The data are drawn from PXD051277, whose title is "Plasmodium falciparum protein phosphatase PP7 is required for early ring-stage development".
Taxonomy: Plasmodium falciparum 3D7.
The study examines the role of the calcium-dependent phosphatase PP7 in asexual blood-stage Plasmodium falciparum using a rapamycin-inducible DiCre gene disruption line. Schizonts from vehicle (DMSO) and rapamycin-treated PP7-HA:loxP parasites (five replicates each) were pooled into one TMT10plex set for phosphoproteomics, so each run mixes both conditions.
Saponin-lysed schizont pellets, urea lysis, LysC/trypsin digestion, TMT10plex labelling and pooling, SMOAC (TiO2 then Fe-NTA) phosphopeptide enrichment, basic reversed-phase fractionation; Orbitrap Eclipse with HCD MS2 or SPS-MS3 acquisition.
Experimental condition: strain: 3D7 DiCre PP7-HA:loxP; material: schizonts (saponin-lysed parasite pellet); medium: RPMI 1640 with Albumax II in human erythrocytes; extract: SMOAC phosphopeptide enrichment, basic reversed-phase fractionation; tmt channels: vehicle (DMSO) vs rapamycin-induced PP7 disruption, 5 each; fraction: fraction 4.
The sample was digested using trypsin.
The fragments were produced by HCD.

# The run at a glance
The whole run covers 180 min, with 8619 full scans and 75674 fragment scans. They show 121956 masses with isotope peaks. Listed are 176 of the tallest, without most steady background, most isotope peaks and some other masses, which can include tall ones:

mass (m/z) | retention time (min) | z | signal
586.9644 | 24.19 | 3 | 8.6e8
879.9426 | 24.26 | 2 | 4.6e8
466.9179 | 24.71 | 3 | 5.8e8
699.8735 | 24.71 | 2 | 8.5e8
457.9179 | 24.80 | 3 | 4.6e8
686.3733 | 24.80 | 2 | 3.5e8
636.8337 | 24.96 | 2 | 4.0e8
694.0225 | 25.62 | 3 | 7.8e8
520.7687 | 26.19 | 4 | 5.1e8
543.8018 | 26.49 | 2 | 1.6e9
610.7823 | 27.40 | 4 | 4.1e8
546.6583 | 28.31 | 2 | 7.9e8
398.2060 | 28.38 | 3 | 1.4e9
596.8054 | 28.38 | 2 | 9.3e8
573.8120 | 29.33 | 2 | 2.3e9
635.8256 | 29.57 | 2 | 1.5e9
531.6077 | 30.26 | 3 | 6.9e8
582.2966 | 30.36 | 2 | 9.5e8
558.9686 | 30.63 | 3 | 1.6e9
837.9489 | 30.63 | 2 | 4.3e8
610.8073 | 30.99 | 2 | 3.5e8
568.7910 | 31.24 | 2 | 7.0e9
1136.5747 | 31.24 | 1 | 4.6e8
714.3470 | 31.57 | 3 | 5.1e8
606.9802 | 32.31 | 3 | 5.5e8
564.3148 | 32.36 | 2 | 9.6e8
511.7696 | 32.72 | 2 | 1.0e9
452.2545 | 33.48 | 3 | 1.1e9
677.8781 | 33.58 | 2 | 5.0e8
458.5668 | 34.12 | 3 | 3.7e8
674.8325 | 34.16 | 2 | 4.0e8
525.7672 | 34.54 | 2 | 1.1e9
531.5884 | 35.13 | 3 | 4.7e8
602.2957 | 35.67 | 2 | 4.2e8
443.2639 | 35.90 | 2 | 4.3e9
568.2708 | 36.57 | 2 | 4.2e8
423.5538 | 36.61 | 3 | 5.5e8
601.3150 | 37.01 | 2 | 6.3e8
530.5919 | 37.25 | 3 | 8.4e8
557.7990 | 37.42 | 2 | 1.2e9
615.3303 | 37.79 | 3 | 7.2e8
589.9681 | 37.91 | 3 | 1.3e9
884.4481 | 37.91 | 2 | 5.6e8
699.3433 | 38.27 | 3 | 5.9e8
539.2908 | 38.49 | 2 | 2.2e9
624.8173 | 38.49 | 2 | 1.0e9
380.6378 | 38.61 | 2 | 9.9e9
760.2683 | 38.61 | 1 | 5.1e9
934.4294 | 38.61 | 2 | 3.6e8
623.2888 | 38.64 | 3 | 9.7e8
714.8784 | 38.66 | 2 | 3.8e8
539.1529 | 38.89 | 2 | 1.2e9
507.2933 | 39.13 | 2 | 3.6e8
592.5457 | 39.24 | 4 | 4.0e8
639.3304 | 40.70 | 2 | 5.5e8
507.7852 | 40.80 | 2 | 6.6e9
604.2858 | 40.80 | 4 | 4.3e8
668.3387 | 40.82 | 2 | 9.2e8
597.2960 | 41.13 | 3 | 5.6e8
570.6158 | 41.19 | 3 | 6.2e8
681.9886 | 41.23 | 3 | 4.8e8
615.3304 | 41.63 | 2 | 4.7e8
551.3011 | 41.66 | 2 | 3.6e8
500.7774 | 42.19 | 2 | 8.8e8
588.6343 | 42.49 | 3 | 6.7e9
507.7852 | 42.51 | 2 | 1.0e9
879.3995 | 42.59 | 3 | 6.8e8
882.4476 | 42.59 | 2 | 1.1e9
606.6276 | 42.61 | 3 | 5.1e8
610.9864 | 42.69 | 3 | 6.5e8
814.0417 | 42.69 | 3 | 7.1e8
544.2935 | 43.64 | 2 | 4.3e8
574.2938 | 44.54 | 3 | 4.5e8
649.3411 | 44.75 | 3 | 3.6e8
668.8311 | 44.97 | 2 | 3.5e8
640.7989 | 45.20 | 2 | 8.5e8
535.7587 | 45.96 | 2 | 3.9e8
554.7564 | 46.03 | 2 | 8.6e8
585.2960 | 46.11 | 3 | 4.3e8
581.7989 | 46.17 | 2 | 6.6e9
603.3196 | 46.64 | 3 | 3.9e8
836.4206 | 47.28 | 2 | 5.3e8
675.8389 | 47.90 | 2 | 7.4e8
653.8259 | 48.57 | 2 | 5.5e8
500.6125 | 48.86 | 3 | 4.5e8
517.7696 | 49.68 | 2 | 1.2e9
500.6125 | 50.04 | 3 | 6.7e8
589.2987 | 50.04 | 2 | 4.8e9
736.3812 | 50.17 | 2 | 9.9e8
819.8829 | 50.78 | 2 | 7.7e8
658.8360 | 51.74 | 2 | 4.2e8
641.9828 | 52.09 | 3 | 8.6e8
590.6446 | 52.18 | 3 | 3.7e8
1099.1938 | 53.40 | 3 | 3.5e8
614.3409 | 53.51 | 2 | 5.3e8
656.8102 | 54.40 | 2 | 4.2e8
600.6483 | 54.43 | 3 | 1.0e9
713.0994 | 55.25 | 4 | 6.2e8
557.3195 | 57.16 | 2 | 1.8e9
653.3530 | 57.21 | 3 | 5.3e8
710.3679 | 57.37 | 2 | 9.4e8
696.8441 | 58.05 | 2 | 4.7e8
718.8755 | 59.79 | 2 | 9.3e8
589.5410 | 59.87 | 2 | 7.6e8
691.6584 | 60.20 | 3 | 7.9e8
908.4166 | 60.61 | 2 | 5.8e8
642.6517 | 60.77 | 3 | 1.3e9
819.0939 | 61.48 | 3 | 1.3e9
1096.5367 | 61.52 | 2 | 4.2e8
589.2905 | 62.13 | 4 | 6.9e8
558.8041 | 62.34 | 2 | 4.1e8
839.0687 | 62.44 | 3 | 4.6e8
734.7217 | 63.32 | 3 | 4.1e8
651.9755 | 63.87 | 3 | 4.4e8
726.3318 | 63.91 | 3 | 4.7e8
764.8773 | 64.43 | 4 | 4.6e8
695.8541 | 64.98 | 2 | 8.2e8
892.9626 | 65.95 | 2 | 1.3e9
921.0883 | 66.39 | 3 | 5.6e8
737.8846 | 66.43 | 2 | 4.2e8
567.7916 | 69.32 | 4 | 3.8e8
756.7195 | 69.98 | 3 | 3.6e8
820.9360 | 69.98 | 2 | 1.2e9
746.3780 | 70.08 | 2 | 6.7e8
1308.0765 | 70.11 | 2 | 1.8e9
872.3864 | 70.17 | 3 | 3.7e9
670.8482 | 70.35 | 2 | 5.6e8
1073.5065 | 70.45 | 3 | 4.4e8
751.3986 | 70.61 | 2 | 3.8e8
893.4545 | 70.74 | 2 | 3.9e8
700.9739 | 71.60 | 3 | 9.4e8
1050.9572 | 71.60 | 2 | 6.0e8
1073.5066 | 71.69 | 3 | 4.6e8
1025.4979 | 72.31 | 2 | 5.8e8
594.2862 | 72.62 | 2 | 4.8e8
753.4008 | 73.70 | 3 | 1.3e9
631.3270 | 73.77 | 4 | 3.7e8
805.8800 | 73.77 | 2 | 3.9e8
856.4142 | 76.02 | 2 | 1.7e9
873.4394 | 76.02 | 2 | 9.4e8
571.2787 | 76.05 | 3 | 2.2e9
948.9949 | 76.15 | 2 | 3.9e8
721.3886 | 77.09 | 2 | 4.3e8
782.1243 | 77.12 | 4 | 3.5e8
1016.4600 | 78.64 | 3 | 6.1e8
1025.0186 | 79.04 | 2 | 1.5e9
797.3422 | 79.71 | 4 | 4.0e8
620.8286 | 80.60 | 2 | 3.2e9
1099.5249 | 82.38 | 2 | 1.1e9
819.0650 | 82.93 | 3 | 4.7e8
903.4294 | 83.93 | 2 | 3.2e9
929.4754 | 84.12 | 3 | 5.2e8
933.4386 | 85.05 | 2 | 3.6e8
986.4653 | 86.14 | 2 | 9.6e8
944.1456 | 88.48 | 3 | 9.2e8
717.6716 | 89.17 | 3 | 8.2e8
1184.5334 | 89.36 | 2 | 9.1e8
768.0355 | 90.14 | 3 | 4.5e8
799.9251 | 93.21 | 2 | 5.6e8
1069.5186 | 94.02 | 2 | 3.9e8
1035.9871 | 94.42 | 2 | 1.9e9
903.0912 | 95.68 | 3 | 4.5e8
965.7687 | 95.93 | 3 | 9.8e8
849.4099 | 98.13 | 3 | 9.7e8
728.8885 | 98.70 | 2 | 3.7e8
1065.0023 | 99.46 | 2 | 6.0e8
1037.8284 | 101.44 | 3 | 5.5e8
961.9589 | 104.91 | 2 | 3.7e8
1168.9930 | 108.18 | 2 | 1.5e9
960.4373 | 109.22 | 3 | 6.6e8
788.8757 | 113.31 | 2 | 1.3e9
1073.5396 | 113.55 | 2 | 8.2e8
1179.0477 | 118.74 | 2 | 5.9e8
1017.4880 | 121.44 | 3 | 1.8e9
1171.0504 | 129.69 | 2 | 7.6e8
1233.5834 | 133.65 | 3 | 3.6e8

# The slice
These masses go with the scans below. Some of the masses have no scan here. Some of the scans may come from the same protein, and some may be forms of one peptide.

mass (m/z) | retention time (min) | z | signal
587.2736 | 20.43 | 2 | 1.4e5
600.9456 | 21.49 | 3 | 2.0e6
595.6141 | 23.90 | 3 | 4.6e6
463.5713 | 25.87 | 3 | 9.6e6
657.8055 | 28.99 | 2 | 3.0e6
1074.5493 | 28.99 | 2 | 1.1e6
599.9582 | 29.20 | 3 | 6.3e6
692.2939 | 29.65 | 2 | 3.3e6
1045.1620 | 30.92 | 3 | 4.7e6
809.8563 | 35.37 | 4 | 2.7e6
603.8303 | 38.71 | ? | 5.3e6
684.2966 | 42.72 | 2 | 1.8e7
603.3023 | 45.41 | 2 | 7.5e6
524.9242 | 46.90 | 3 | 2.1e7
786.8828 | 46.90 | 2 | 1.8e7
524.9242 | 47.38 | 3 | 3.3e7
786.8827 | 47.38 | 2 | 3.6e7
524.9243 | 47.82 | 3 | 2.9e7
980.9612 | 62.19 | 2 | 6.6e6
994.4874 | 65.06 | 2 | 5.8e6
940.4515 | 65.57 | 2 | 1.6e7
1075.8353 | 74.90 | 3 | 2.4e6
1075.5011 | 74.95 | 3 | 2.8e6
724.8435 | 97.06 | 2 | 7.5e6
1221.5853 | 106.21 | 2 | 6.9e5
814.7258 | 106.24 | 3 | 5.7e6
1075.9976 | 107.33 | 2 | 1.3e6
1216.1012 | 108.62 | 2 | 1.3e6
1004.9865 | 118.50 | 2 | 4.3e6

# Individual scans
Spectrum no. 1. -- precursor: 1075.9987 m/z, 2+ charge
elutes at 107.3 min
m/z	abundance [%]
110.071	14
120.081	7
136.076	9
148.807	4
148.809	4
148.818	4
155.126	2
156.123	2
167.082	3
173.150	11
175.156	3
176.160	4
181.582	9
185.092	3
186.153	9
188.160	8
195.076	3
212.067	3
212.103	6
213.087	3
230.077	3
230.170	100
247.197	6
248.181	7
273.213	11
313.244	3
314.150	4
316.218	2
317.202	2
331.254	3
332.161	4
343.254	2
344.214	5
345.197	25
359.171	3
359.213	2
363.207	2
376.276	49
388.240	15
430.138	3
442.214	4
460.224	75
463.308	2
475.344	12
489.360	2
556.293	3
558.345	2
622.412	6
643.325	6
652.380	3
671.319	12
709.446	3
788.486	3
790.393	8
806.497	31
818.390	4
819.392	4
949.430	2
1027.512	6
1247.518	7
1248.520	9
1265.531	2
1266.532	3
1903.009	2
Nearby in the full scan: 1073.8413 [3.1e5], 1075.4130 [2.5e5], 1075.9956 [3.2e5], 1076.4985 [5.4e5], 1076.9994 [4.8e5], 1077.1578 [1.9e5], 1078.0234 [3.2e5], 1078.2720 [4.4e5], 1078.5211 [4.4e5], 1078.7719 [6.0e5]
Top hit: (+229.16)-DDPNFMS(+79.97)NDPSFVK(+229.16)
Est. probability: 0.99
Source protein: Gamma-tubulin complex component, putative (PF3D7_1443600, Q8IL35)
Ions assigned: 230.170 tag ion, 460.224 b2, 376.276 y1, 806.497 y5, 345.197 b1, 671.319 b4, 475.344 y2, 1248.520 b9-H3PO4 M+1, 790.393 a5, 1247.518 b9-H3PO4, 120.081 imm F, 622.412 y3, 212.103 internal-PN, 643.325 a4, 819.392 b5 M+1, 818.390 b5, 332.161 internal-PSF, 442.214 b2-H2O, 314.150 internal-PSF-H2O, 185.092 internal-PS, 709.446 y4, 788.486 y5-H2O, 213.087 internal-DP, 167.082 internal-PS-H2O, 230.077 internal-ND, 359.171 internal-PNF, 949.430 b6, 317.202 a1

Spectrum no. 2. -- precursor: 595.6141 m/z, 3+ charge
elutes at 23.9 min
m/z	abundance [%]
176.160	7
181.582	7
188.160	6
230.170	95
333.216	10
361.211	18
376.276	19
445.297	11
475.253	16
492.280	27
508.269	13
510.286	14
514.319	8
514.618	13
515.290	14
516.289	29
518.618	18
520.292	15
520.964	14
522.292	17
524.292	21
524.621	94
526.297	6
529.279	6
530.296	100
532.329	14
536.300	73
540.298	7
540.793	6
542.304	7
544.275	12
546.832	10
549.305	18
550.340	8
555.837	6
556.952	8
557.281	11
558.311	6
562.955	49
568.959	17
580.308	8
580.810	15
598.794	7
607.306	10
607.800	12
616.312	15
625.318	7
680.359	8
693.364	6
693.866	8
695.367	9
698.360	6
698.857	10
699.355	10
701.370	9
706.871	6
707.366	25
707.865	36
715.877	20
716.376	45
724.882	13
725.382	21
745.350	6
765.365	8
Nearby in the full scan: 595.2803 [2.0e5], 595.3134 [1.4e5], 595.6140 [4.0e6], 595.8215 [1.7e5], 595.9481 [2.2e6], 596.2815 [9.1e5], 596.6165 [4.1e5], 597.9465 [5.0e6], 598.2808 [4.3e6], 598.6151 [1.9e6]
Top hit: (+229.16)-MNS(+79.97)SNRRSS(+79.97)K(+229.16)
Est. probability: 0.40
Other contenders: (+229.16)-MNS(+79.97)SNRRS(+79.97)SK(+229.16) (prob. 0.15); (+229.16)-MNS(+79.97)S(+79.97)NRRSSK(+229.16) (prob. 0.15); (+229.16)-MNSS(+79.97)NRRSS(+79.97)K(+229.16) (prob. 0.10)
The doubt is over which residue is modified.
Source protein: Protein GPR89, putative (PF3D7_1008500, Q8IJV9), if the peptide is right
Ions assigned (best match): 230.170 tag ion, 562.955 p-H3PO4+++, 376.276 y1, 361.211 b1, 475.253 b2, 532.329 y3-H3PO4, 544.275 b3-H3PO4, 445.297 y2-H3PO4, 333.216 a1, 745.350 b5-H3PO4, 529.279 b7-H3PO4++

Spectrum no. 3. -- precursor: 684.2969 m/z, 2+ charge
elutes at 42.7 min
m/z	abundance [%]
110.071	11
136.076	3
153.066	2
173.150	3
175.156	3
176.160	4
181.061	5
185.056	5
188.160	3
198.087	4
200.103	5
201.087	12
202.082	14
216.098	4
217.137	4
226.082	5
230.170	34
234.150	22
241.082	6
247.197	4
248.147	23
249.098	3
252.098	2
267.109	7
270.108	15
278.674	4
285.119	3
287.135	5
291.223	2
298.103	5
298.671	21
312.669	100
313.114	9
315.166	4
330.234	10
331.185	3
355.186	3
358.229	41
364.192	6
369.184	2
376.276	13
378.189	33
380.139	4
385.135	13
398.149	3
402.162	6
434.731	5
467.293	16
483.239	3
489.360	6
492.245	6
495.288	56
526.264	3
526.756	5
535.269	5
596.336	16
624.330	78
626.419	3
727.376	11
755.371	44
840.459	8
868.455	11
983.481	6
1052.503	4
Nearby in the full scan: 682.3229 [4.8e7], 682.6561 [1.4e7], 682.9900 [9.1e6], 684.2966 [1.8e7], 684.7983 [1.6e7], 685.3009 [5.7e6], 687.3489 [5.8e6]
Top hit: (+229.16)-QHEMLDS(+79.97)QA
Est. probability: 0.99
Source protein: Glideosome-associated protein 40, putative (PF3D7_0515700, Q8I3V1)
Ions assigned: 624.330 b3, 495.288 b2, 755.371 b4, 358.229 b1, 230.170 tag ion, 378.189 b4++, 596.336 a3, 467.293 a2, 201.087 y2-NH3, 110.071 imm H, 727.376 a4, 868.455 b5, 330.234 a1, 840.459 a5, 267.109 internal-HE, 983.481 b6, 492.245 b6++, 402.162 y4-H3PO4, 200.103 y2-H2O, 526.756 b7-H3PO4++, 434.731 b5++, 287.135 y3-H3PO4, 380.139 internal-HEM-H2O, 1052.503 b7-H3PO4, 483.239 b6-H2O++, 249.098 internal-HE-H2O, 398.149 internal-HEM, 369.184 b4-H2O++

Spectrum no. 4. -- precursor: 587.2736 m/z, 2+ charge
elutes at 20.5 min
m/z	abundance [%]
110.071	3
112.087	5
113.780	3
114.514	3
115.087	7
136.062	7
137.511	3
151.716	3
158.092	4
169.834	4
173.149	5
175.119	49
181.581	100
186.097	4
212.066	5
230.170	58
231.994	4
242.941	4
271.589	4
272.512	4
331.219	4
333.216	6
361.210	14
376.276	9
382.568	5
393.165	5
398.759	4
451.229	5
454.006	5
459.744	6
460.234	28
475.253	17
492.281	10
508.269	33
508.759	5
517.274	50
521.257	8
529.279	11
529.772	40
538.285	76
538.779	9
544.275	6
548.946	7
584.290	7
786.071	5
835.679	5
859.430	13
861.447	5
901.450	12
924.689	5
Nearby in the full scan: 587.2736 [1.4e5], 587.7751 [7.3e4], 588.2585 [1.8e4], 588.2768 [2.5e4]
Top hit: (+229.16)-MNS(+79.97)SNRR
Est. probability: 0.55
Other contenders: (+229.16)-MNSS(+79.97)NRR (prob. 0.40)
The doubt is over which residue is modified.
Source protein: Protein GPR89, putative (PF3D7_1008500, Q8IJV9)
Ions assigned (best match): 538.285 p-H3PO4++, 230.170 tag ion, 175.119 y1, 475.253 b2, 361.210 b1, 901.450 b6-H3PO4, 544.275 b3-H3PO4, 333.216 a1, 112.087 imm R-NH3, 451.229 b6-H3PO4++, 331.219 y2, 158.092 y1-NH3

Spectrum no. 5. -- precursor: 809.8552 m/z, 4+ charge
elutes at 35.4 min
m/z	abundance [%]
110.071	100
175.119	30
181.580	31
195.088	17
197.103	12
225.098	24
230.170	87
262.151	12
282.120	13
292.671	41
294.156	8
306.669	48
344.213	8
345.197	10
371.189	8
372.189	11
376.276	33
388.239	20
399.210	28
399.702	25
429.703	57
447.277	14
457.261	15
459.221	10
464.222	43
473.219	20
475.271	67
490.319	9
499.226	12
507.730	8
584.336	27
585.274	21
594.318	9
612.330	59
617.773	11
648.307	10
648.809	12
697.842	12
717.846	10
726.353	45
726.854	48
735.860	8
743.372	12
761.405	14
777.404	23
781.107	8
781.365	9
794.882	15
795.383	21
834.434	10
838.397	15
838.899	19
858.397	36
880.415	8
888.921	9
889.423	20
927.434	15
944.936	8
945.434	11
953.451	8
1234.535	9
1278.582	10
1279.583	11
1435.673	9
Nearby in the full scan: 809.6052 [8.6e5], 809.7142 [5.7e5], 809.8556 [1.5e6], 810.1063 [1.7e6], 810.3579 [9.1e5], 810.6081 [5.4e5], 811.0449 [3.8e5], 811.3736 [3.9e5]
Top hit: (+229.16)-GTSHMDSSSNQTSHGVIS(+79.97)ADEGRGEHSR picked at isotope +1
Est. probability: 0.99
Source protein: Glideosome-associated protein 40, putative (PF3D7_0515700, Q8I3V1)
Ions assigned: 110.071 imm H, 230.170 tag ion, 475.271 b3, 612.330 b4, 429.703 b6++, 306.669 b4++, 726.854 y14-H3PO4++ M+1, 726.353 y14-H3PO4++, 464.222 y8++, 858.397 b6, 175.119 y1, 399.210 y3, 584.336 a4, 399.702 y7++, 225.098 internal-SH, 585.274 y5, 795.383 y15-H3PO4++ M+1, 889.423 y17-H3PO4++ M+1, 388.239 b2, 473.219 b7++, 838.899 y16-H3PO4++ M+1, 195.088 internal-HG, 794.882 y15-H3PO4++, 927.434 y8, 838.397 y16-H3PO4++, 457.261 b3-H2O, 447.277 a3, 282.120 internal-SHG, 648.809 y12-H3PO4++ M+1, 262.151 y2, 197.103 internal-SH-CO, 743.372 b5, 697.842 y13-H3PO4++, 945.434 b7, 372.189 b5++, 648.307 y12-H3PO4++, 781.365 y7-NH3, 888.921 y17-H3PO4++, 594.318 b4-H2O, 371.189 y6++, 507.730 b8-H2O++, 294.156 internal-HGV

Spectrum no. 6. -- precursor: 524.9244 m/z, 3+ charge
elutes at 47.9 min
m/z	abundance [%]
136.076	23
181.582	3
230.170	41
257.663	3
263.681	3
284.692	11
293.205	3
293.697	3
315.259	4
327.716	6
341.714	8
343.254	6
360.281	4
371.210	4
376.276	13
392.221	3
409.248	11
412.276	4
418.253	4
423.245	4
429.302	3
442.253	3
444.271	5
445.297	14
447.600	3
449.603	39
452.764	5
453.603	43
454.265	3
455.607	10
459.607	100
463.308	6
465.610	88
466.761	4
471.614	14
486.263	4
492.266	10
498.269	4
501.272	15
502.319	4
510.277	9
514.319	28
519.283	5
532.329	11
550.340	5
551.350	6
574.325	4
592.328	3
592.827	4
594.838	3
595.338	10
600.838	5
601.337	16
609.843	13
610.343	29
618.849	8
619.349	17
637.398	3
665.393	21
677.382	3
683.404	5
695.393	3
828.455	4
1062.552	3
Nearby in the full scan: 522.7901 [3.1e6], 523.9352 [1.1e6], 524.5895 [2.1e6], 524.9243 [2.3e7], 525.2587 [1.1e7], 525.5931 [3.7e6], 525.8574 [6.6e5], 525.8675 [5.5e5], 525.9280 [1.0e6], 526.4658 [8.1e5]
Top hit: (+229.16)-LS(+79.97)RNYSS(+79.97)K(+229.16)
Est. probability: 0.50
Other contenders: (+229.16)-LS(+79.97)RNYS(+79.97)SK(+229.16) (prob. 0.35); (+229.16)-LS(+79.97)RNY(+79.97)SSK(+229.16) (prob. 0.10)
The doubt is over which residue is modified.
Source protein: Glideosome-associated protein 40, putative (PF3D7_0515700, Q8I3V1)
Ions assigned (best match): 230.170 tag ion, 136.076 imm Y, 445.297 y2-H3PO4, 376.276 y1, 284.692 b3-H3PO4++, 532.329 y3-H3PO4, 492.266 p-H3PO4+++, 341.714 b4-H3PO4++, 343.254 b1, 412.276 b2-H3PO4, 315.259 a1, 466.761 b6-H3PO4++, 423.245 b5-H3PO4++, 695.393 y4-H3PO4

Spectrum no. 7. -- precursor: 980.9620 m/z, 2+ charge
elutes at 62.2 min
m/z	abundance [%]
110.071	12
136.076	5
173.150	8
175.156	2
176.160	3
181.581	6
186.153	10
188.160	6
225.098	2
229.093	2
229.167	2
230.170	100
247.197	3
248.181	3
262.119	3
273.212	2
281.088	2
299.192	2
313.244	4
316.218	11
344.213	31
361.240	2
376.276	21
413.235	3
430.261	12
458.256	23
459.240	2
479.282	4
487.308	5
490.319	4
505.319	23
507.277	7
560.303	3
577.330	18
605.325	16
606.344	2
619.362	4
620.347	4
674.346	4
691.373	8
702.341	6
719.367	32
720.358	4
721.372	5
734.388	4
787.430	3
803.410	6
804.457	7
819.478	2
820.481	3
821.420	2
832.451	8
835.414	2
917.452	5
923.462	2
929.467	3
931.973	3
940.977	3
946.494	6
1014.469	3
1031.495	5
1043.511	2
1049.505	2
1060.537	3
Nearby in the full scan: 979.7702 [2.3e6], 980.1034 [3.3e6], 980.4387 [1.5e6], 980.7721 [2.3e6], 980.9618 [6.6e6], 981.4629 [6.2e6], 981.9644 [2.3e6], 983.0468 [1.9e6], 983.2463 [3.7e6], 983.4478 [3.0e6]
Top hit: (+229.16)-NNFNINNS(+79.97)NDEK(+229.16)
Est. probability: 0.99
Source protein: Gamma-tubulin complex component, putative (PF3D7_1443600, Q8IL35)
Ions assigned: 230.170 tag ion, 719.367 b4, 344.213 b1, 505.319 y2, 458.256 b2, 376.276 y1, 577.330 a3, 605.325 b3, 430.261 a2, 316.218 a1, 691.373 a4, 832.451 b5, 804.457 a5, 702.341 b4-NH3, 946.494 b6, 803.410 y5-H3PO4, 487.308 y2-H2O, 1031.495 y7-H3PO4, 917.452 y6-H3PO4, 734.388 y4, 620.347 y3, 1060.537 b7, 931.973 p-H3PO4++, 262.119 internal-NF, 929.467 b6-NH3, 229.093 internal-NN, 1043.511 b7-NH3

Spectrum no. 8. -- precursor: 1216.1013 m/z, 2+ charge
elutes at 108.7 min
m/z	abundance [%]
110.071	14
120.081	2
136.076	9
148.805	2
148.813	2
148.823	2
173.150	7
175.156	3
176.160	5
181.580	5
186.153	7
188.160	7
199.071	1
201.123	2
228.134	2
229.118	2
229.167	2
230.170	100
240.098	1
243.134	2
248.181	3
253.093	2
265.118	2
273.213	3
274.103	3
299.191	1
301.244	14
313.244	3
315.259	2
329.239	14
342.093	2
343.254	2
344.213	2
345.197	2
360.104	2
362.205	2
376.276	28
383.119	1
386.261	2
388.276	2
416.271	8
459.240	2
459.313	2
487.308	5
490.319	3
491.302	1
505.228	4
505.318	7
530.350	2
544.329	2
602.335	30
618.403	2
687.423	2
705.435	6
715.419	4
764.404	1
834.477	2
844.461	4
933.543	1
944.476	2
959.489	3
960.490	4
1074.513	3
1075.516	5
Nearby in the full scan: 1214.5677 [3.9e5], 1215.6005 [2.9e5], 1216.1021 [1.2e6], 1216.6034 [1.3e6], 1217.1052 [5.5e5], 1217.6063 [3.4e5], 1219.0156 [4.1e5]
Top hit: (+229.16)-VSADIEDDC(+57.02)TYVESLEK(+229.16)
Est. probability: 0.99
Source protein: Inositol-3-phosphate synthase 1 (INO1, Q8I3Y8)
Ions assigned: 230.170 tag ion, 602.335 b4, 376.276 y1, 301.244 a1, 329.239 b1, 136.076 imm Y, 416.271 b2, 505.318 y2, 705.435 y4, 487.308 b3, 844.461 b6, 715.419 b5, 960.490 b7 M+1, 274.103 internal-SAD, 959.489 b7, 1074.513 b8, 459.313 a3, 834.477 y5, 618.403 y3, 342.093 internal-EDD-H2O, 388.276 a2, 360.104 internal-EDD, 687.423 y4-H2O, 933.543 y6

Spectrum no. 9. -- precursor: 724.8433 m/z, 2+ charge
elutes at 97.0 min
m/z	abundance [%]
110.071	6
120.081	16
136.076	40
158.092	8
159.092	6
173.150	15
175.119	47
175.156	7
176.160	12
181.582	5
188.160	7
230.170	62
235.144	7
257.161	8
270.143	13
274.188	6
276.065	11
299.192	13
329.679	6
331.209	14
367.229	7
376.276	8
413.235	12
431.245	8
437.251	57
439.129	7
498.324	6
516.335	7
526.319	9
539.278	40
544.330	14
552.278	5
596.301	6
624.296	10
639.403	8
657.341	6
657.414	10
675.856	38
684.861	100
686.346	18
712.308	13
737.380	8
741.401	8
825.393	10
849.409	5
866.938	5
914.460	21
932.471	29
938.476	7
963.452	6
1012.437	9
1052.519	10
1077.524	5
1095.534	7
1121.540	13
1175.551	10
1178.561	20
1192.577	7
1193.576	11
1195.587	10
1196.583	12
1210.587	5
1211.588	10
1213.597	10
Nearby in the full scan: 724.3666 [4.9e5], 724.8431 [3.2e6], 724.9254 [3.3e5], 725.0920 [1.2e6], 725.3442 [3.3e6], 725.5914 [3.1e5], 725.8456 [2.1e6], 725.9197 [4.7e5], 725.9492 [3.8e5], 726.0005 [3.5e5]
Top hit: (+229.16)-S(+79.97)NLIC(+57.02)DYVR
Est. probability: 0.99
Source protein: Inositol-3-phosphate synthase 1 (INO1, Q8I3Y8)
Ions assigned: 230.170 tag ion, 437.251 y3, 175.119 y1, 136.076 imm Y, 675.856 p-H3PO4++, 914.460 b6-H3PO4, 712.308 y5, 413.235 b2-H3PO4, 624.296 b3, 1052.519 y8, 825.393 y6, 526.319 b3-H3PO4, 1012.437 b6, 257.161 y2-NH3, 158.092 y1-NH3, 737.380 b4, 639.403 b4-H3PO4, 439.129 internal-C(+57.02)DY, 938.476 y7, 274.188 y2, 596.301 a3, 1077.524 b7-H3PO4, 552.278 y4

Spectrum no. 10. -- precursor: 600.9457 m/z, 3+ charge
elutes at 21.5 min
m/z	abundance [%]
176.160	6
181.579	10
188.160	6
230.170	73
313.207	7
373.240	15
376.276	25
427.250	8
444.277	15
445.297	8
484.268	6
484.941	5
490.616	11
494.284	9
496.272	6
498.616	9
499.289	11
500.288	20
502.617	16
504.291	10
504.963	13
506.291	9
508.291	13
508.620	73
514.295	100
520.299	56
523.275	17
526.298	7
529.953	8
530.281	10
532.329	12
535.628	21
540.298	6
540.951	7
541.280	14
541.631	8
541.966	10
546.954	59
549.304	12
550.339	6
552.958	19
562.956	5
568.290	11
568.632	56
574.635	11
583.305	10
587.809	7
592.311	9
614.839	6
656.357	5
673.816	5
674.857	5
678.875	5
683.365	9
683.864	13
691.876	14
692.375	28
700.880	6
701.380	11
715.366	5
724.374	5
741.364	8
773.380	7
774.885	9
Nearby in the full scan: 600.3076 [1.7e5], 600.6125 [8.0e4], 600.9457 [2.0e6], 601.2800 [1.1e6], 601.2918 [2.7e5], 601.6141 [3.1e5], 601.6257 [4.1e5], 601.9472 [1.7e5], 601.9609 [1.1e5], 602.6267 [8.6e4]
Top hit: (+229.16)-M(+15.99)NS(+79.97)S(+79.97)NRRSSK(+229.16)
Est. probability: 0.15
Other contenders: (+229.16)-M(+15.99)NS(+79.97)SNRRSS(+79.97)K(+229.16) (prob. 0.15); (+229.16)-M(+15.99)NSS(+79.97)NRRSS(+79.97)K(+229.16) (prob. 0.10); (+229.16)-M(+15.99)NS(+79.97)SNRRS(+79.97)SK(+229.16) (prob. 0.05)
The doubt is over which residue is modified.
Source protein: Protein GPR89, putative (PF3D7_1008500, Q8IJV9), if the peptide is right
Ions assigned (best match): 230.170 tag ion, 376.276 y1, 532.329 y3-H2O, 568.290 p-H3PO4+++, 445.297 y2-H2O, 427.250 b2-CH4SO, 550.339 y3

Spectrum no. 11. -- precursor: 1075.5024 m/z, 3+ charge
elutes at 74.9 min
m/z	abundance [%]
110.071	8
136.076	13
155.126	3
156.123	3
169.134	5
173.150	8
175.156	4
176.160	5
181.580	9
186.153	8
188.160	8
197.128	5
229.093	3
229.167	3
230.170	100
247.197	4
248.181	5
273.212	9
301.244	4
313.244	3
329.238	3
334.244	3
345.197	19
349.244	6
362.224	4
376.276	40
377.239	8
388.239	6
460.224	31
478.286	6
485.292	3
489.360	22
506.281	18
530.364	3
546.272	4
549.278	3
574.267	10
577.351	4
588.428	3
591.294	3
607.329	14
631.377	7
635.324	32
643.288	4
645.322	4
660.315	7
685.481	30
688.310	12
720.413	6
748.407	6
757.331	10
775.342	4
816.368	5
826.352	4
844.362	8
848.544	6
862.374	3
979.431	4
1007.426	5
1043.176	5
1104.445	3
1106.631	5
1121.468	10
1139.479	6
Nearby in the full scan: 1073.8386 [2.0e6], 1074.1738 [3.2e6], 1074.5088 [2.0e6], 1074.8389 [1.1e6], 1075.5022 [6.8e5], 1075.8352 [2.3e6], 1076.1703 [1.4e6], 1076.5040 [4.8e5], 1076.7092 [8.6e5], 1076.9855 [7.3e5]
Top hit: (+229.16)-DDNNSSYNINNS(+79.97)SNDREQYPVLK(+229.16)
Est. probability: 0.50
Other contenders: (+229.16)-DDNNSSYNINNSS(+79.97)NDREQYPVLK(+229.16) (prob. 0.45)
The doubt is over which residue is modified.
Source protein: Gamma-tubulin complex component, putative (PF3D7_1443600, Q8IL35)
Ions assigned (best match): 230.170 tag ion, 376.276 y1, 460.224 b2, 685.481 y4, 489.360 y2, 345.197 b1, 136.076 imm Y, 688.310 b4, 574.267 b3, 757.331 b5-H2O, 1121.468 b8-H2O, 844.362 b6-H2O, 631.377 y8++, 660.315 a4, 848.544 y5, 1139.479 b8, 197.128 internal-PV, 169.134 internal-PV-CO, 1007.426 b7-H2O, 775.342 b5, 546.272 a3, 229.093 internal-NN, 588.428 y3, 862.374 b6

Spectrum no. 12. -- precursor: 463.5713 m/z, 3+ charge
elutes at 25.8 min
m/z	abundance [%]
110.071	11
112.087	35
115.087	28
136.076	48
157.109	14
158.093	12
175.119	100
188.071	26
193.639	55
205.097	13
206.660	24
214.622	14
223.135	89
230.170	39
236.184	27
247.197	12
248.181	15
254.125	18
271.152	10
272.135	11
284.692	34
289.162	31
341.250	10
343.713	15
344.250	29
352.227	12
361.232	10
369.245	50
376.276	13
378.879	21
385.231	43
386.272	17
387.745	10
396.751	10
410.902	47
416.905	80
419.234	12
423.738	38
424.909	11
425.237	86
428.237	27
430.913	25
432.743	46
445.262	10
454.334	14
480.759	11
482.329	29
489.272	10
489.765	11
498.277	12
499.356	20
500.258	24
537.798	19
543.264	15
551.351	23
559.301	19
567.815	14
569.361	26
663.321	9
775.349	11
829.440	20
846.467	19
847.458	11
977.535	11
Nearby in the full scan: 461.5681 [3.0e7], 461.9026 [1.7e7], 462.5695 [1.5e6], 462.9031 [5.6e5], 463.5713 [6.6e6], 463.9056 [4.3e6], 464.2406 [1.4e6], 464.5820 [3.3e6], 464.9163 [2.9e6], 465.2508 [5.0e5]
Top hit: (+229.16)-RLS(+79.97)YDNRR
Est. probability: 0.95
Source protein: Protein GPR89, putative (PF3D7_1008500, Q8IJV9)
Ions assigned: 175.119 y1, 223.135 y3++, 193.639 b1++, 136.076 imm Y, 230.170 tag ion, 423.738 b5-H3PO4++, 112.087 imm R-NH3, 284.692 b3-H3PO4++, 482.329 b2-NH3, 428.237 y3-NH3, 430.913 p-H3PO4+++, 499.356 b2, 846.467 b5-H3PO4, 386.272 b1, 543.264 y4-NH3, 157.109 y1-H2O, 214.622 y3-NH3++, 158.093 y1-NH3, 272.135 y4-NH3++, 480.759 b6-H3PO4++, 445.262 y3

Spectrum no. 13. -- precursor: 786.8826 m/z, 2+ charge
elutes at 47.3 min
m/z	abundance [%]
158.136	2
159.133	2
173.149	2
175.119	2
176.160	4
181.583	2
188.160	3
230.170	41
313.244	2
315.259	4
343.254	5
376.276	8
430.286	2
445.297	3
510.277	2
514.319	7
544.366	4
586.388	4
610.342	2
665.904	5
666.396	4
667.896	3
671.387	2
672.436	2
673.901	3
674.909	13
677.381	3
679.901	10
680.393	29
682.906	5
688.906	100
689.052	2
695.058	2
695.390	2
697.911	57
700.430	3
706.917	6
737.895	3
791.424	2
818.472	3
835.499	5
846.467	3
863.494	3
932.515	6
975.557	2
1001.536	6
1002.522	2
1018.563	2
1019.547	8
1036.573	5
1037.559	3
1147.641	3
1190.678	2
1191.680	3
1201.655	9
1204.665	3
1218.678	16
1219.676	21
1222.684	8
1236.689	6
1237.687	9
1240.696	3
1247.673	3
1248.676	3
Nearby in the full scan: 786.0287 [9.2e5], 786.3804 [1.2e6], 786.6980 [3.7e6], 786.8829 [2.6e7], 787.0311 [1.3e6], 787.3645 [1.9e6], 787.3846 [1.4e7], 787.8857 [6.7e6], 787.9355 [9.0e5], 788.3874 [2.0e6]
Top hit: (+229.16)-LSRNYS(+79.97)S(+79.97)K(+229.16)
Est. probability: 0.90
Source protein: Glideosome-associated protein 40, putative (PF3D7_0515700, Q8I3V1)
Ions assigned: 230.170 tag ion, 376.276 y1, 932.515 b6-H3PO4, 835.499 a5, 343.254 b1, 586.388 b3, 315.259 a1, 445.297 y2-H3PO4, 700.430 b4, 737.895 p-H3PO4++, 846.467 b5-NH3, 863.494 b5, 430.286 b2, 672.436 a4

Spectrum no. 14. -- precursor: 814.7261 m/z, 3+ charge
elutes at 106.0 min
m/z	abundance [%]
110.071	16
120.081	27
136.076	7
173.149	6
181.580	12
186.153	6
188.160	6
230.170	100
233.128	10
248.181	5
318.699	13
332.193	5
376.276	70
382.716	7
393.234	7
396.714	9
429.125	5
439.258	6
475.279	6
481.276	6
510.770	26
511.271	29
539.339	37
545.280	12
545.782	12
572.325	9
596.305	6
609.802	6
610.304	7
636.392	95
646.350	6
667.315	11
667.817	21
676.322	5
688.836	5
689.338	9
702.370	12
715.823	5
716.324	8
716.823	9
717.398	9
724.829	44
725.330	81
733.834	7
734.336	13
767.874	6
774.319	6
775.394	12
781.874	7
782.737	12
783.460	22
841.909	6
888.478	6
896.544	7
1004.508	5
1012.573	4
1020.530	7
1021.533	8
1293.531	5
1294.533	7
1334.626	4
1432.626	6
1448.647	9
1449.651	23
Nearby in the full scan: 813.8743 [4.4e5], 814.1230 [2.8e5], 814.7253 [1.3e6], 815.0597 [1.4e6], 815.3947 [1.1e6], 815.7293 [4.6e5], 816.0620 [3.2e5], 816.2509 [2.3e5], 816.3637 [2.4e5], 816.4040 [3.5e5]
Top hit: (+229.16)-YNREIDS(+79.97)EDDIFPYK(+229.16)
Est. probability: 0.99
Source protein: Gamma-tubulin complex component, putative (PF3D7_1443600, Q8IL35)
Ions assigned: 230.170 tag ion, 636.392 y3, 376.276 y1, 724.829 b10-H3PO4++, 539.339 y2, 511.271 b6++ M+1, 120.081 imm F, 510.770 b6++, 783.460 y4, 318.699 y3++, 775.394 b4-NH3, 545.782 b7-H3PO4++ M+1, 545.280 b7-H3PO4++, 667.315 b9-H3PO4++, 1448.647 b10-H3PO4, 396.714 b4++, 1021.533 b6 M+1, 1020.530 b6, 136.076 imm Y, 393.234 b1, 610.304 b8-H3PO4++ M+1, 896.544 y5, 646.350 b3-NH3, 888.478 b5-NH3, 609.802 b8-H3PO4++, 332.193 b3++

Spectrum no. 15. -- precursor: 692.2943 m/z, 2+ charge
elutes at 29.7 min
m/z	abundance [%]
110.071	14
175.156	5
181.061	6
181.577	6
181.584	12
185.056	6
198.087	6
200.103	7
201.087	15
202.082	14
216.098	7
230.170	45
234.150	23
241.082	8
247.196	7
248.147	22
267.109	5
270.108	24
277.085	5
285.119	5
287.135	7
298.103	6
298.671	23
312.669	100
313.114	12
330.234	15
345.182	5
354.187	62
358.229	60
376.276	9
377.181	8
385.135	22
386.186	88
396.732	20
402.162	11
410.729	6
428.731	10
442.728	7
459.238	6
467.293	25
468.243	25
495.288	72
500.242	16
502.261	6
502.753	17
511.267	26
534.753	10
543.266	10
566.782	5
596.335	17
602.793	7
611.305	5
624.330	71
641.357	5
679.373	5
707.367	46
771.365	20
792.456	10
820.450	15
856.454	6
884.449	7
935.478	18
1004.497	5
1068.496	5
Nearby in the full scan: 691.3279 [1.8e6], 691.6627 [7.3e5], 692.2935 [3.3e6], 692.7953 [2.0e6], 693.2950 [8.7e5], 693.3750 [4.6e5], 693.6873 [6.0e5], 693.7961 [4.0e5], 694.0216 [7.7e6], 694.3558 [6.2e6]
Compared with scan 3, this peptide measures about 15.99 Da heavier. The peaks in common include scan 3's b1, b2 and b3. Shifted by that mass, divided by the ion's charge: scan 3's b4 to 771.365, b4++ to 386.186, b5 to 884.449, b5++ to 442.728, b6++ to 500.242.
Top hit: (+229.16)-QHEM(+15.99)LDS(+79.97)QA
Est. probability: 0.99
Source protein: Glideosome-associated protein 40, putative (PF3D7_0515700, Q8I3V1)
Ions assigned: 386.186 b4++, 495.288 b2, 624.330 b3, 358.229 b1, 707.367 b4-CH4SO, 230.170 tag ion, 467.293 a2, 771.365 b4, 935.478 b6-CH4SO, 596.335 a3, 500.242 b6++, 330.234 a1, 820.450 b5-CH4SO, 201.087 y2-NH3, 110.071 imm H, 402.162 y4-H3PO4, 534.753 b7-H3PO4++, 377.181 b4-H2O++, 200.103 y2-H2O, 287.135 y3-H3PO4, 884.449 b5, 442.728 b5++, 856.454 a5, 1068.496 b7-H3PO4

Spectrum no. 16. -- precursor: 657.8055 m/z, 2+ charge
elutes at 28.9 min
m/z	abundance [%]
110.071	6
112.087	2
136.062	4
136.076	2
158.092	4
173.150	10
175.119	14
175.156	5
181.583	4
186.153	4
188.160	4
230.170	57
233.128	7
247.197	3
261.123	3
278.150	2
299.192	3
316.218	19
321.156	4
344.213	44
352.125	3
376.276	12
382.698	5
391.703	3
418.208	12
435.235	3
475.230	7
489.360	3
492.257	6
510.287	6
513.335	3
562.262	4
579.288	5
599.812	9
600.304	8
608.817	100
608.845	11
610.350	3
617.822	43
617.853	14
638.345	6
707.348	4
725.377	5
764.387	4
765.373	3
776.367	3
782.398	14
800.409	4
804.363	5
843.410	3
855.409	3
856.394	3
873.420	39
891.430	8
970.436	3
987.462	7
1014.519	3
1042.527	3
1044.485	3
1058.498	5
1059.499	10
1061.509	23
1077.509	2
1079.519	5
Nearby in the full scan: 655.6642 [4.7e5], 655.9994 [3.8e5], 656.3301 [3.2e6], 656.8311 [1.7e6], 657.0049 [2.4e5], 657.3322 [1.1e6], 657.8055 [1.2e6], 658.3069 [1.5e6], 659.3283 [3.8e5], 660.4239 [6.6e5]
Top hit: (+229.16)-NPS(+79.97)QSGPYR
Est. probability: 0.99
Source protein: Small exported membrane protein 1 (PF3D7_0702400, Q8IC43)
Ions assigned: 608.817 p-H3PO4++, 230.170 tag ion, 344.213 b1, 873.420 y8-H3PO4, 316.218 a1, 175.119 y1, 782.398 b6-H3PO4, 418.208 y3-NH3, 475.230 y4-NH3, 233.128 internal-PY-CO, 638.345 b4-H3PO4, 492.257 y4, 510.287 b3-H3PO4, 725.377 b5-H3PO4, 579.288 y5, 707.348 y6, 158.092 y1-NH3, 321.156 y2-NH3, 562.262 y5-NH3, 261.123 internal-PY, 776.367 y7-H3PO4, 435.235 y3, 112.087 imm R-NH3, 136.076 imm Y

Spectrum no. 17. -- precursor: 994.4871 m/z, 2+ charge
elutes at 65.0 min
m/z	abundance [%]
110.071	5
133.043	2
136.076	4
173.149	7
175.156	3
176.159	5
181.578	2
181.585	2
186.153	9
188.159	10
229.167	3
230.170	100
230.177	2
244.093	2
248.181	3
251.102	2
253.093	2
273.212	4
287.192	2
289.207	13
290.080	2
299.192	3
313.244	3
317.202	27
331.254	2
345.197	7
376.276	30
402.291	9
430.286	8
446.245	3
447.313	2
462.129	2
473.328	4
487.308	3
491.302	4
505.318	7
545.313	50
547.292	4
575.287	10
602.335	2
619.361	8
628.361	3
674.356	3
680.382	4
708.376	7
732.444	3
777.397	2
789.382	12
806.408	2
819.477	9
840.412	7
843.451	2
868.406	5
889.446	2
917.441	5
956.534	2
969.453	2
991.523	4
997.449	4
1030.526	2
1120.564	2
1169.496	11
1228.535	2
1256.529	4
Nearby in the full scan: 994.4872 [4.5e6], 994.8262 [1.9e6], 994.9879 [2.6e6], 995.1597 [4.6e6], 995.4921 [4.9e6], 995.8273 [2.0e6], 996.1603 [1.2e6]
Top hit: (+229.16)-SIDYC(+57.02)EGDSLNEK(+229.16)
Est. probability: 0.99
Source protein: Inositol-3-phosphate synthase 1 (INO1, Q8I3Y8)
Ions assigned: 230.170 tag ion, 545.313 b3, 376.276 y1, 317.202 b1, 289.207 a1, 1169.496 b8, 402.291 a2, 819.477 y5, 619.361 y3, 430.286 b2, 708.376 b4, 505.318 y2, 840.412 a5, 868.406 b5, 136.076 imm Y, 997.449 b6, 680.382 a4, 991.523 y7, 1256.529 b9, 732.444 y4, 487.308 y2-H2O, 969.453 a6, 290.080 internal-C(+57.02)E, 602.335 y3-NH3, 462.129 internal-C(+57.02)EGD, 1120.564 y8, 133.043 imm C(cam), 1228.535 a9, 244.093 internal-NE

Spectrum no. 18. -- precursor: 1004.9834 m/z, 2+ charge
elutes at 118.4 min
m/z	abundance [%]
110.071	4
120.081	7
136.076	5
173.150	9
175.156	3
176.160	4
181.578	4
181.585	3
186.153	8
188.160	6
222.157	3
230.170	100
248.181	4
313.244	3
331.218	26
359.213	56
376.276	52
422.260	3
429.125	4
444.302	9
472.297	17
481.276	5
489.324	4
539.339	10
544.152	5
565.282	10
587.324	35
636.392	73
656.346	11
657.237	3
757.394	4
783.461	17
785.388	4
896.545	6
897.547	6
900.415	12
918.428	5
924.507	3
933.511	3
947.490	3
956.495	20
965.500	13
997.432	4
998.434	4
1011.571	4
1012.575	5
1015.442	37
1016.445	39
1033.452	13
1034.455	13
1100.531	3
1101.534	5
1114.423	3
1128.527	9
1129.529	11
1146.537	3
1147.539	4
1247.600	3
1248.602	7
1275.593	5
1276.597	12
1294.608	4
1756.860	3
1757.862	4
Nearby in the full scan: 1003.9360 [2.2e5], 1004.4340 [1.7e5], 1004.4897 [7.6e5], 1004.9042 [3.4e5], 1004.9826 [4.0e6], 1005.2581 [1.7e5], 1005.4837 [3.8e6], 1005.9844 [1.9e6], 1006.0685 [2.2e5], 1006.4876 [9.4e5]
Against scan 14, this peptide measures about 433.20 Da lighter. Recurring here: scan 14's y1, y2, y3, y4 and y5. Moved by the same mass: scan 14's b6 to 587.324 (b3 here).
Top hit: (+229.16)-EIDS(+79.97)EDDIFPYK(+229.16)
Est. probability: 0.99
Source protein: Gamma-tubulin complex component, putative (PF3D7_1443600, Q8IL35)
Ions assigned: 230.170 tag ion, 636.392 y3, 359.213 b1, 376.276 y1, 1016.445 b7-H3PO4 M+1, 1015.442 b7-H3PO4, 587.324 b3, 331.218 a1, 783.461 y4, 472.297 b2, 900.415 b6-H3PO4, 1129.529 b8-H3PO4 M+1, 656.346 b4-H3PO4, 539.339 y2, 444.302 a2, 1128.527 b8-H3PO4, 120.081 imm F, 897.547 y5 M+1, 896.545 y5, 1275.593 b9-H3PO4, 136.076 imm Y, 785.388 b5-H3PO4, 1011.571 y6

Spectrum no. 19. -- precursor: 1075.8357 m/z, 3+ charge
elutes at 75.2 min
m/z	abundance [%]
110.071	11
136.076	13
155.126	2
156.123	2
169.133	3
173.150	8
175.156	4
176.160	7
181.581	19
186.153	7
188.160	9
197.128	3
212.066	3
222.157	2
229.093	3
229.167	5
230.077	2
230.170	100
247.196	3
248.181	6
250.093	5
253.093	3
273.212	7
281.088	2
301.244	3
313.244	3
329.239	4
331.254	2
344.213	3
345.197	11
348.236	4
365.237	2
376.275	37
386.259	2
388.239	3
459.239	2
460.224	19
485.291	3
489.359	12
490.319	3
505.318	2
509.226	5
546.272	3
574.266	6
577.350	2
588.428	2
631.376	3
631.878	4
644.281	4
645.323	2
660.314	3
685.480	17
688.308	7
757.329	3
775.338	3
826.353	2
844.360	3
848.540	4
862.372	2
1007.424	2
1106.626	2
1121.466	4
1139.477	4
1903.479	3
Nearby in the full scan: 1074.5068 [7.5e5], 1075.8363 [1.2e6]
Top hit: (+229.16)-DDNNSSYNINNS(+79.97)SNDREQYPVLK(+229.16) picked at isotope +1
Est. probability: 0.50
Other contenders: (+229.16)-DDNNSSYNINNSS(+79.97)NDREQYPVLK(+229.16) picked at isotope +1 (prob. 0.45)
The doubt is over which residue is modified.
Source protein: Gamma-tubulin complex component, putative (PF3D7_1443600, Q8IL35)
Ions assigned (best match): 230.170 tag ion, 376.275 y1, 460.224 b2, 685.480 y4, 136.076 imm Y, 489.359 y2, 345.197 b1, 688.308 b4, 574.266 b3, 631.878 y8++ M+1, 848.540 y5, 1139.477 b8, 1121.466 b8-H2O, 844.360 b6-H2O, 631.376 y8++, 775.338 b5, 660.314 a4, 546.272 a3, 757.329 b5-H2O, 862.372 b6, 588.428 y3, 1007.424 b7-H2O

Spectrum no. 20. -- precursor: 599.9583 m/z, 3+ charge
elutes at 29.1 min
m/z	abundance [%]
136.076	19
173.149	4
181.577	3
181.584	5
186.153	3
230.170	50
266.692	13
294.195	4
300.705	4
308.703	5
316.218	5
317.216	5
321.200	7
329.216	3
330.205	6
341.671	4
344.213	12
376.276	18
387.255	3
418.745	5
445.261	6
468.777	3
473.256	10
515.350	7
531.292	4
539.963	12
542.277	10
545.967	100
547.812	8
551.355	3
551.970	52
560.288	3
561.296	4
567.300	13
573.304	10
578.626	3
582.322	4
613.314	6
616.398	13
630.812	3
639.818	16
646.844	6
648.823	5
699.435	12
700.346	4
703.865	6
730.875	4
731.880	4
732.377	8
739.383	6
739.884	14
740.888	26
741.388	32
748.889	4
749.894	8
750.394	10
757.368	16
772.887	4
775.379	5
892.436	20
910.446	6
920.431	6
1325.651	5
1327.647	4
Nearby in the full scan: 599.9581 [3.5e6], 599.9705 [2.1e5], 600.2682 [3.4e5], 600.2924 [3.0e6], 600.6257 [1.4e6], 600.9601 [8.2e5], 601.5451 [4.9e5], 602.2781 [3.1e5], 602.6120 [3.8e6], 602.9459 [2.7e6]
Top hit: (+229.16)-NESAS(+79.97)GYM(+15.99)TRK(+229.16)
Est. probability: 0.55
Other contenders: (+229.16)-NES(+79.97)ASGYM(+15.99)TRK(+229.16) (prob. 0.25); (+229.16)-NESASGY(+79.97)M(+15.99)TRK(+229.16) (prob. 0.15)
The doubt is over which residue is modified.
Source protein: Gamma-tubulin complex component, putative (PF3D7_1443600, Q8IL35)
Ions assigned (best match): 230.170 tag ion, 136.076 imm Y, 376.276 y1, 757.368 b6-H3PO4, 266.692 y2++, 567.300 p-H3PO4+++, 616.398 y3-NH3, 344.213 b1, 473.256 b2, 542.277 b3-H2O, 515.350 y2-NH3, 445.261 a2, 920.431 b7-H3PO4, 613.314 b4-H2O, 316.218 a1, 317.216 y3++, 308.703 y3-NH3++, 700.346 b5-H3PO4, 578.626 p-CH4SO+++, 560.288 b3

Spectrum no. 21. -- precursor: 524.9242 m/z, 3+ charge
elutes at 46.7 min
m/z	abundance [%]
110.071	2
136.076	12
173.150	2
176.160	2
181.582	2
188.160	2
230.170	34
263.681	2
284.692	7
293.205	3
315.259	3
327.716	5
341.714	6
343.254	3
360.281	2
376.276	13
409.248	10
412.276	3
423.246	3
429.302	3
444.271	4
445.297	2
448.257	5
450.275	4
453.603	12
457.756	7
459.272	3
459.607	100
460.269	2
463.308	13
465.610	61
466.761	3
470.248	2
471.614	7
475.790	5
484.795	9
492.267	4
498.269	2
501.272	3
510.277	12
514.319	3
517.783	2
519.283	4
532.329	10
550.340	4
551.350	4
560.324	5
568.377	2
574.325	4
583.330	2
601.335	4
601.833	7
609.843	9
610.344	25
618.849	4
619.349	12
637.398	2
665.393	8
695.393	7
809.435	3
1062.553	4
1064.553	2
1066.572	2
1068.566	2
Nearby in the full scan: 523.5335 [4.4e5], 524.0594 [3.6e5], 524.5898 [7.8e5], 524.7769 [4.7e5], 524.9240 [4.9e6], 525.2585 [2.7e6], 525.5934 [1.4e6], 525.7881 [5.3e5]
Top hit: (+229.16)-LS(+79.97)RNYS(+79.97)SK(+229.16)
Est. probability: 0.90
Other contenders: (+229.16)-LS(+79.97)RNYSS(+79.97)K(+229.16) (prob. 0.05)
The doubt is over which residue is modified.
Source protein: Glideosome-associated protein 40, putative (PF3D7_0515700, Q8I3V1)
Ions assigned (best match): 230.170 tag ion, 463.308 y2, 376.276 y1, 136.076 imm Y, 532.329 y3-H3PO4, 284.692 b3-H3PO4++, 695.393 y4-H3PO4, 341.714 b4-H3PO4++, 492.267 p-H3PO4+++, 809.435 y5-H3PO4, 343.254 b1, 412.276 b2-H3PO4, 315.259 a1, 423.246 b5-H3PO4++, 445.297 y2-H2O, 568.377 b3-H3PO4

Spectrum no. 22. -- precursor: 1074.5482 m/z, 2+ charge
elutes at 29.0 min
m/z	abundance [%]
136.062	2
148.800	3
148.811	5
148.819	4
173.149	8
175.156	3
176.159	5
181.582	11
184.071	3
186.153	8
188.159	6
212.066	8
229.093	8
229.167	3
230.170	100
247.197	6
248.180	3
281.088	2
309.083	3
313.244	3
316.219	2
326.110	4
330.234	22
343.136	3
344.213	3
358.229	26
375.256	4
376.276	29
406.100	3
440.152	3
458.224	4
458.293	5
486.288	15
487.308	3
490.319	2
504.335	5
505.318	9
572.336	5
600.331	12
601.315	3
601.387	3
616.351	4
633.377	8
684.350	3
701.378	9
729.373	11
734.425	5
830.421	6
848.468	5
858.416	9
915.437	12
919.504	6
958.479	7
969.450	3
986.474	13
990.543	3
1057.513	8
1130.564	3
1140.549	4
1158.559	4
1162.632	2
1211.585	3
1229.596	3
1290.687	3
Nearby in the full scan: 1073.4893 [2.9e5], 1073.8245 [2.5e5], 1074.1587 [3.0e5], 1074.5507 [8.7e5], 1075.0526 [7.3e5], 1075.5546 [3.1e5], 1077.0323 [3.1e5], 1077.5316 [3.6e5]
Top hit: (+229.16)-QQNEEGAATAANTQEK(+229.16)
Est. probability: 0.99
Source protein: Small exported membrane protein 1 (PF3D7_0702400, Q8IC43)
Ions assigned: 230.170 tag ion, 376.276 y1, 358.229 b1, 330.234 a1, 486.288 b2, 986.474 b7, 915.437 b6, 600.331 b3, 729.373 b4, 858.416 b5, 701.378 a4, 505.318 y2, 1057.513 b8, 633.377 y3, 958.479 a7, 830.421 a5, 919.504 y6, 848.468 y5, 734.425 y4, 572.336 a3, 458.293 a2, 1158.559 b9, 616.351 y3-NH3, 1140.549 b9-H2O, 487.308 y2-H2O, 990.543 y7, 1229.596 b10, 1130.564 a9, 1290.687 y11, 1211.585 b10-H2O, 969.450 b7-NH3, 1162.632 y9

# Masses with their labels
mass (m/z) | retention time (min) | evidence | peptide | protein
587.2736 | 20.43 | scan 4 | (+229.16)-MNS(+79.97)SNRR (site uncertain) | Protein GPR89, putative (Q8IJV9)
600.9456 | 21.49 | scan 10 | (+229.16)-M(+15.99)NS(+79.97)S(+79.97)NRRSSK(+229.16) (only a guess) | Protein GPR89, putative (Q8IJV9), if the peptide is right
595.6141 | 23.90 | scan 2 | (+229.16)-MNS(+79.97)SNRRSS(+79.97)K(+229.16) (only a guess) | Protein GPR89, putative (Q8IJV9), if the peptide is right
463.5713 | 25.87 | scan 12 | (+229.16)-RLS(+79.97)YDNRR | Protein GPR89, putative (Q8IJV9)
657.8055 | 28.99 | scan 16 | (+229.16)-NPS(+79.97)QSGPYR | Small exported membrane protein 1 (Q8IC43)
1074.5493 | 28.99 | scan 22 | (+229.16)-QQNEEGAATAANTQEK(+229.16) | Small exported membrane protein 1 (Q8IC43)
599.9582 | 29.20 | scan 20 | (+229.16)-NESAS(+79.97)GYM(+15.99)TRK(+229.16) (site uncertain) | Gamma-tubulin complex component, putative (Q8IL35)
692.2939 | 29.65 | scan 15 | (+229.16)-QHEM(+15.99)LDS(+79.97)QA | Glideosome-associated protein 40, putative (Q8I3V1)
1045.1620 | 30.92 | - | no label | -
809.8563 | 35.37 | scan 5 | (+229.16)-GTSHMDSSSNQTSHGVIS(+79.97)ADEGRGEHSR picked at isotope +1 | Glideosome-associated protein 40, putative (Q8I3V1)
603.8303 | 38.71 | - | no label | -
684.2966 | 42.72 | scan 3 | (+229.16)-QHEMLDS(+79.97)QA | Glideosome-associated protein 40, putative (Q8I3V1)
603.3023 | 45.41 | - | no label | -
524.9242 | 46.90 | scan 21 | (+229.16)-LS(+79.97)RNYS(+79.97)SK(+229.16) (site uncertain) | Glideosome-associated protein 40, putative (Q8I3V1)
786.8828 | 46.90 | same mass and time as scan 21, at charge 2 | (+229.16)-LS(+79.97)RNYS(+79.97)SK(+229.16) (site uncertain) | Glideosome-associated protein 40, putative (Q8I3V1)
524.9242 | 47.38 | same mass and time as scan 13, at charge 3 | (+229.16)-LSRNYS(+79.97)S(+79.97)K(+229.16) | Glideosome-associated protein 40, putative (Q8I3V1)
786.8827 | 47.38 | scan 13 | (+229.16)-LSRNYS(+79.97)S(+79.97)K(+229.16) | Glideosome-associated protein 40, putative (Q8I3V1)
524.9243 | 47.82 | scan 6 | (+229.16)-LS(+79.97)RNYSS(+79.97)K(+229.16) (site uncertain) | Glideosome-associated protein 40, putative (Q8I3V1)
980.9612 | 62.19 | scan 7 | (+229.16)-NNFNINNS(+79.97)NDEK(+229.16) | Gamma-tubulin complex component, putative (Q8IL35)
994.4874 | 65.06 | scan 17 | (+229.16)-SIDYC(+57.02)EGDSLNEK(+229.16) | INO1
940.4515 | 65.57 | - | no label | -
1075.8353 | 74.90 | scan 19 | (+229.16)-DDNNSSYNINNS(+79.97)SNDREQYPVLK(+229.16) picked at isotope +1 (site uncertain) | Gamma-tubulin complex component, putative (Q8IL35)
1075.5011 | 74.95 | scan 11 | (+229.16)-DDNNSSYNINNS(+79.97)SNDREQYPVLK(+229.16) (site uncertain) | Gamma-tubulin complex component, putative (Q8IL35)
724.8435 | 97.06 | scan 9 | (+229.16)-S(+79.97)NLIC(+57.02)DYVR | INO1
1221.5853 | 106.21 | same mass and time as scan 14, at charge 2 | (+229.16)-YNREIDS(+79.97)EDDIFPYK(+229.16) | Gamma-tubulin complex component, putative (Q8IL35)
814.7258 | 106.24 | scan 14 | (+229.16)-YNREIDS(+79.97)EDDIFPYK(+229.16) | Gamma-tubulin complex component, putative (Q8IL35)
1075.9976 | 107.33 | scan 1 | (+229.16)-DDPNFMS(+79.97)NDPSFVK(+229.16) | Gamma-tubulin complex component, putative (Q8IL35)
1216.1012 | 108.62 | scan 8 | (+229.16)-VSADIEDDC(+57.02)TYVESLEK(+229.16) | INO1
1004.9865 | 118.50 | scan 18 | (+229.16)-EIDS(+79.97)EDDIFPYK(+229.16) | Gamma-tubulin complex component, putative (Q8IL35)

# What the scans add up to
- Scans 1, 7, 11, 14, 18, 19 and 20: 6 peptides of Gamma-tubulin complex component, putative (PF3D7_1443600, Q8IL35). These scans cover residues 153-163, 447-460, 941-963, 1126-1140 and 1513-1524 of its 1898 residues.
- Scans 3, 5, 6, 13, 15 and 21: 3 peptides of Glideosome-associated protein 40, putative (PF3D7_0515700, Q8I3V1). These scans cover residues 403-430 and 440-456 of its 456 residues.
- Scans 4 and 12: 2 peptides of Protein GPR89, putative (PF3D7_1008500, Q8IJV9). These scans cover residues 353-360 and 572-578 of its 1296 residues. Scans 2 and 10 may belong here too.
- Scans 8, 9 and 17: 3 peptides of Inositol-3-phosphate synthase 1 (INO1, Q8I3Y8). These scans cover residues 381-389, 409-421 and 424-440 of its 604 residues.
- Scans 16 and 22: 2 peptides of Small exported membrane protein 1 (PF3D7_0702400, Q8IC43). These scans cover residues 7-22 and 29-37 of its 123 residues.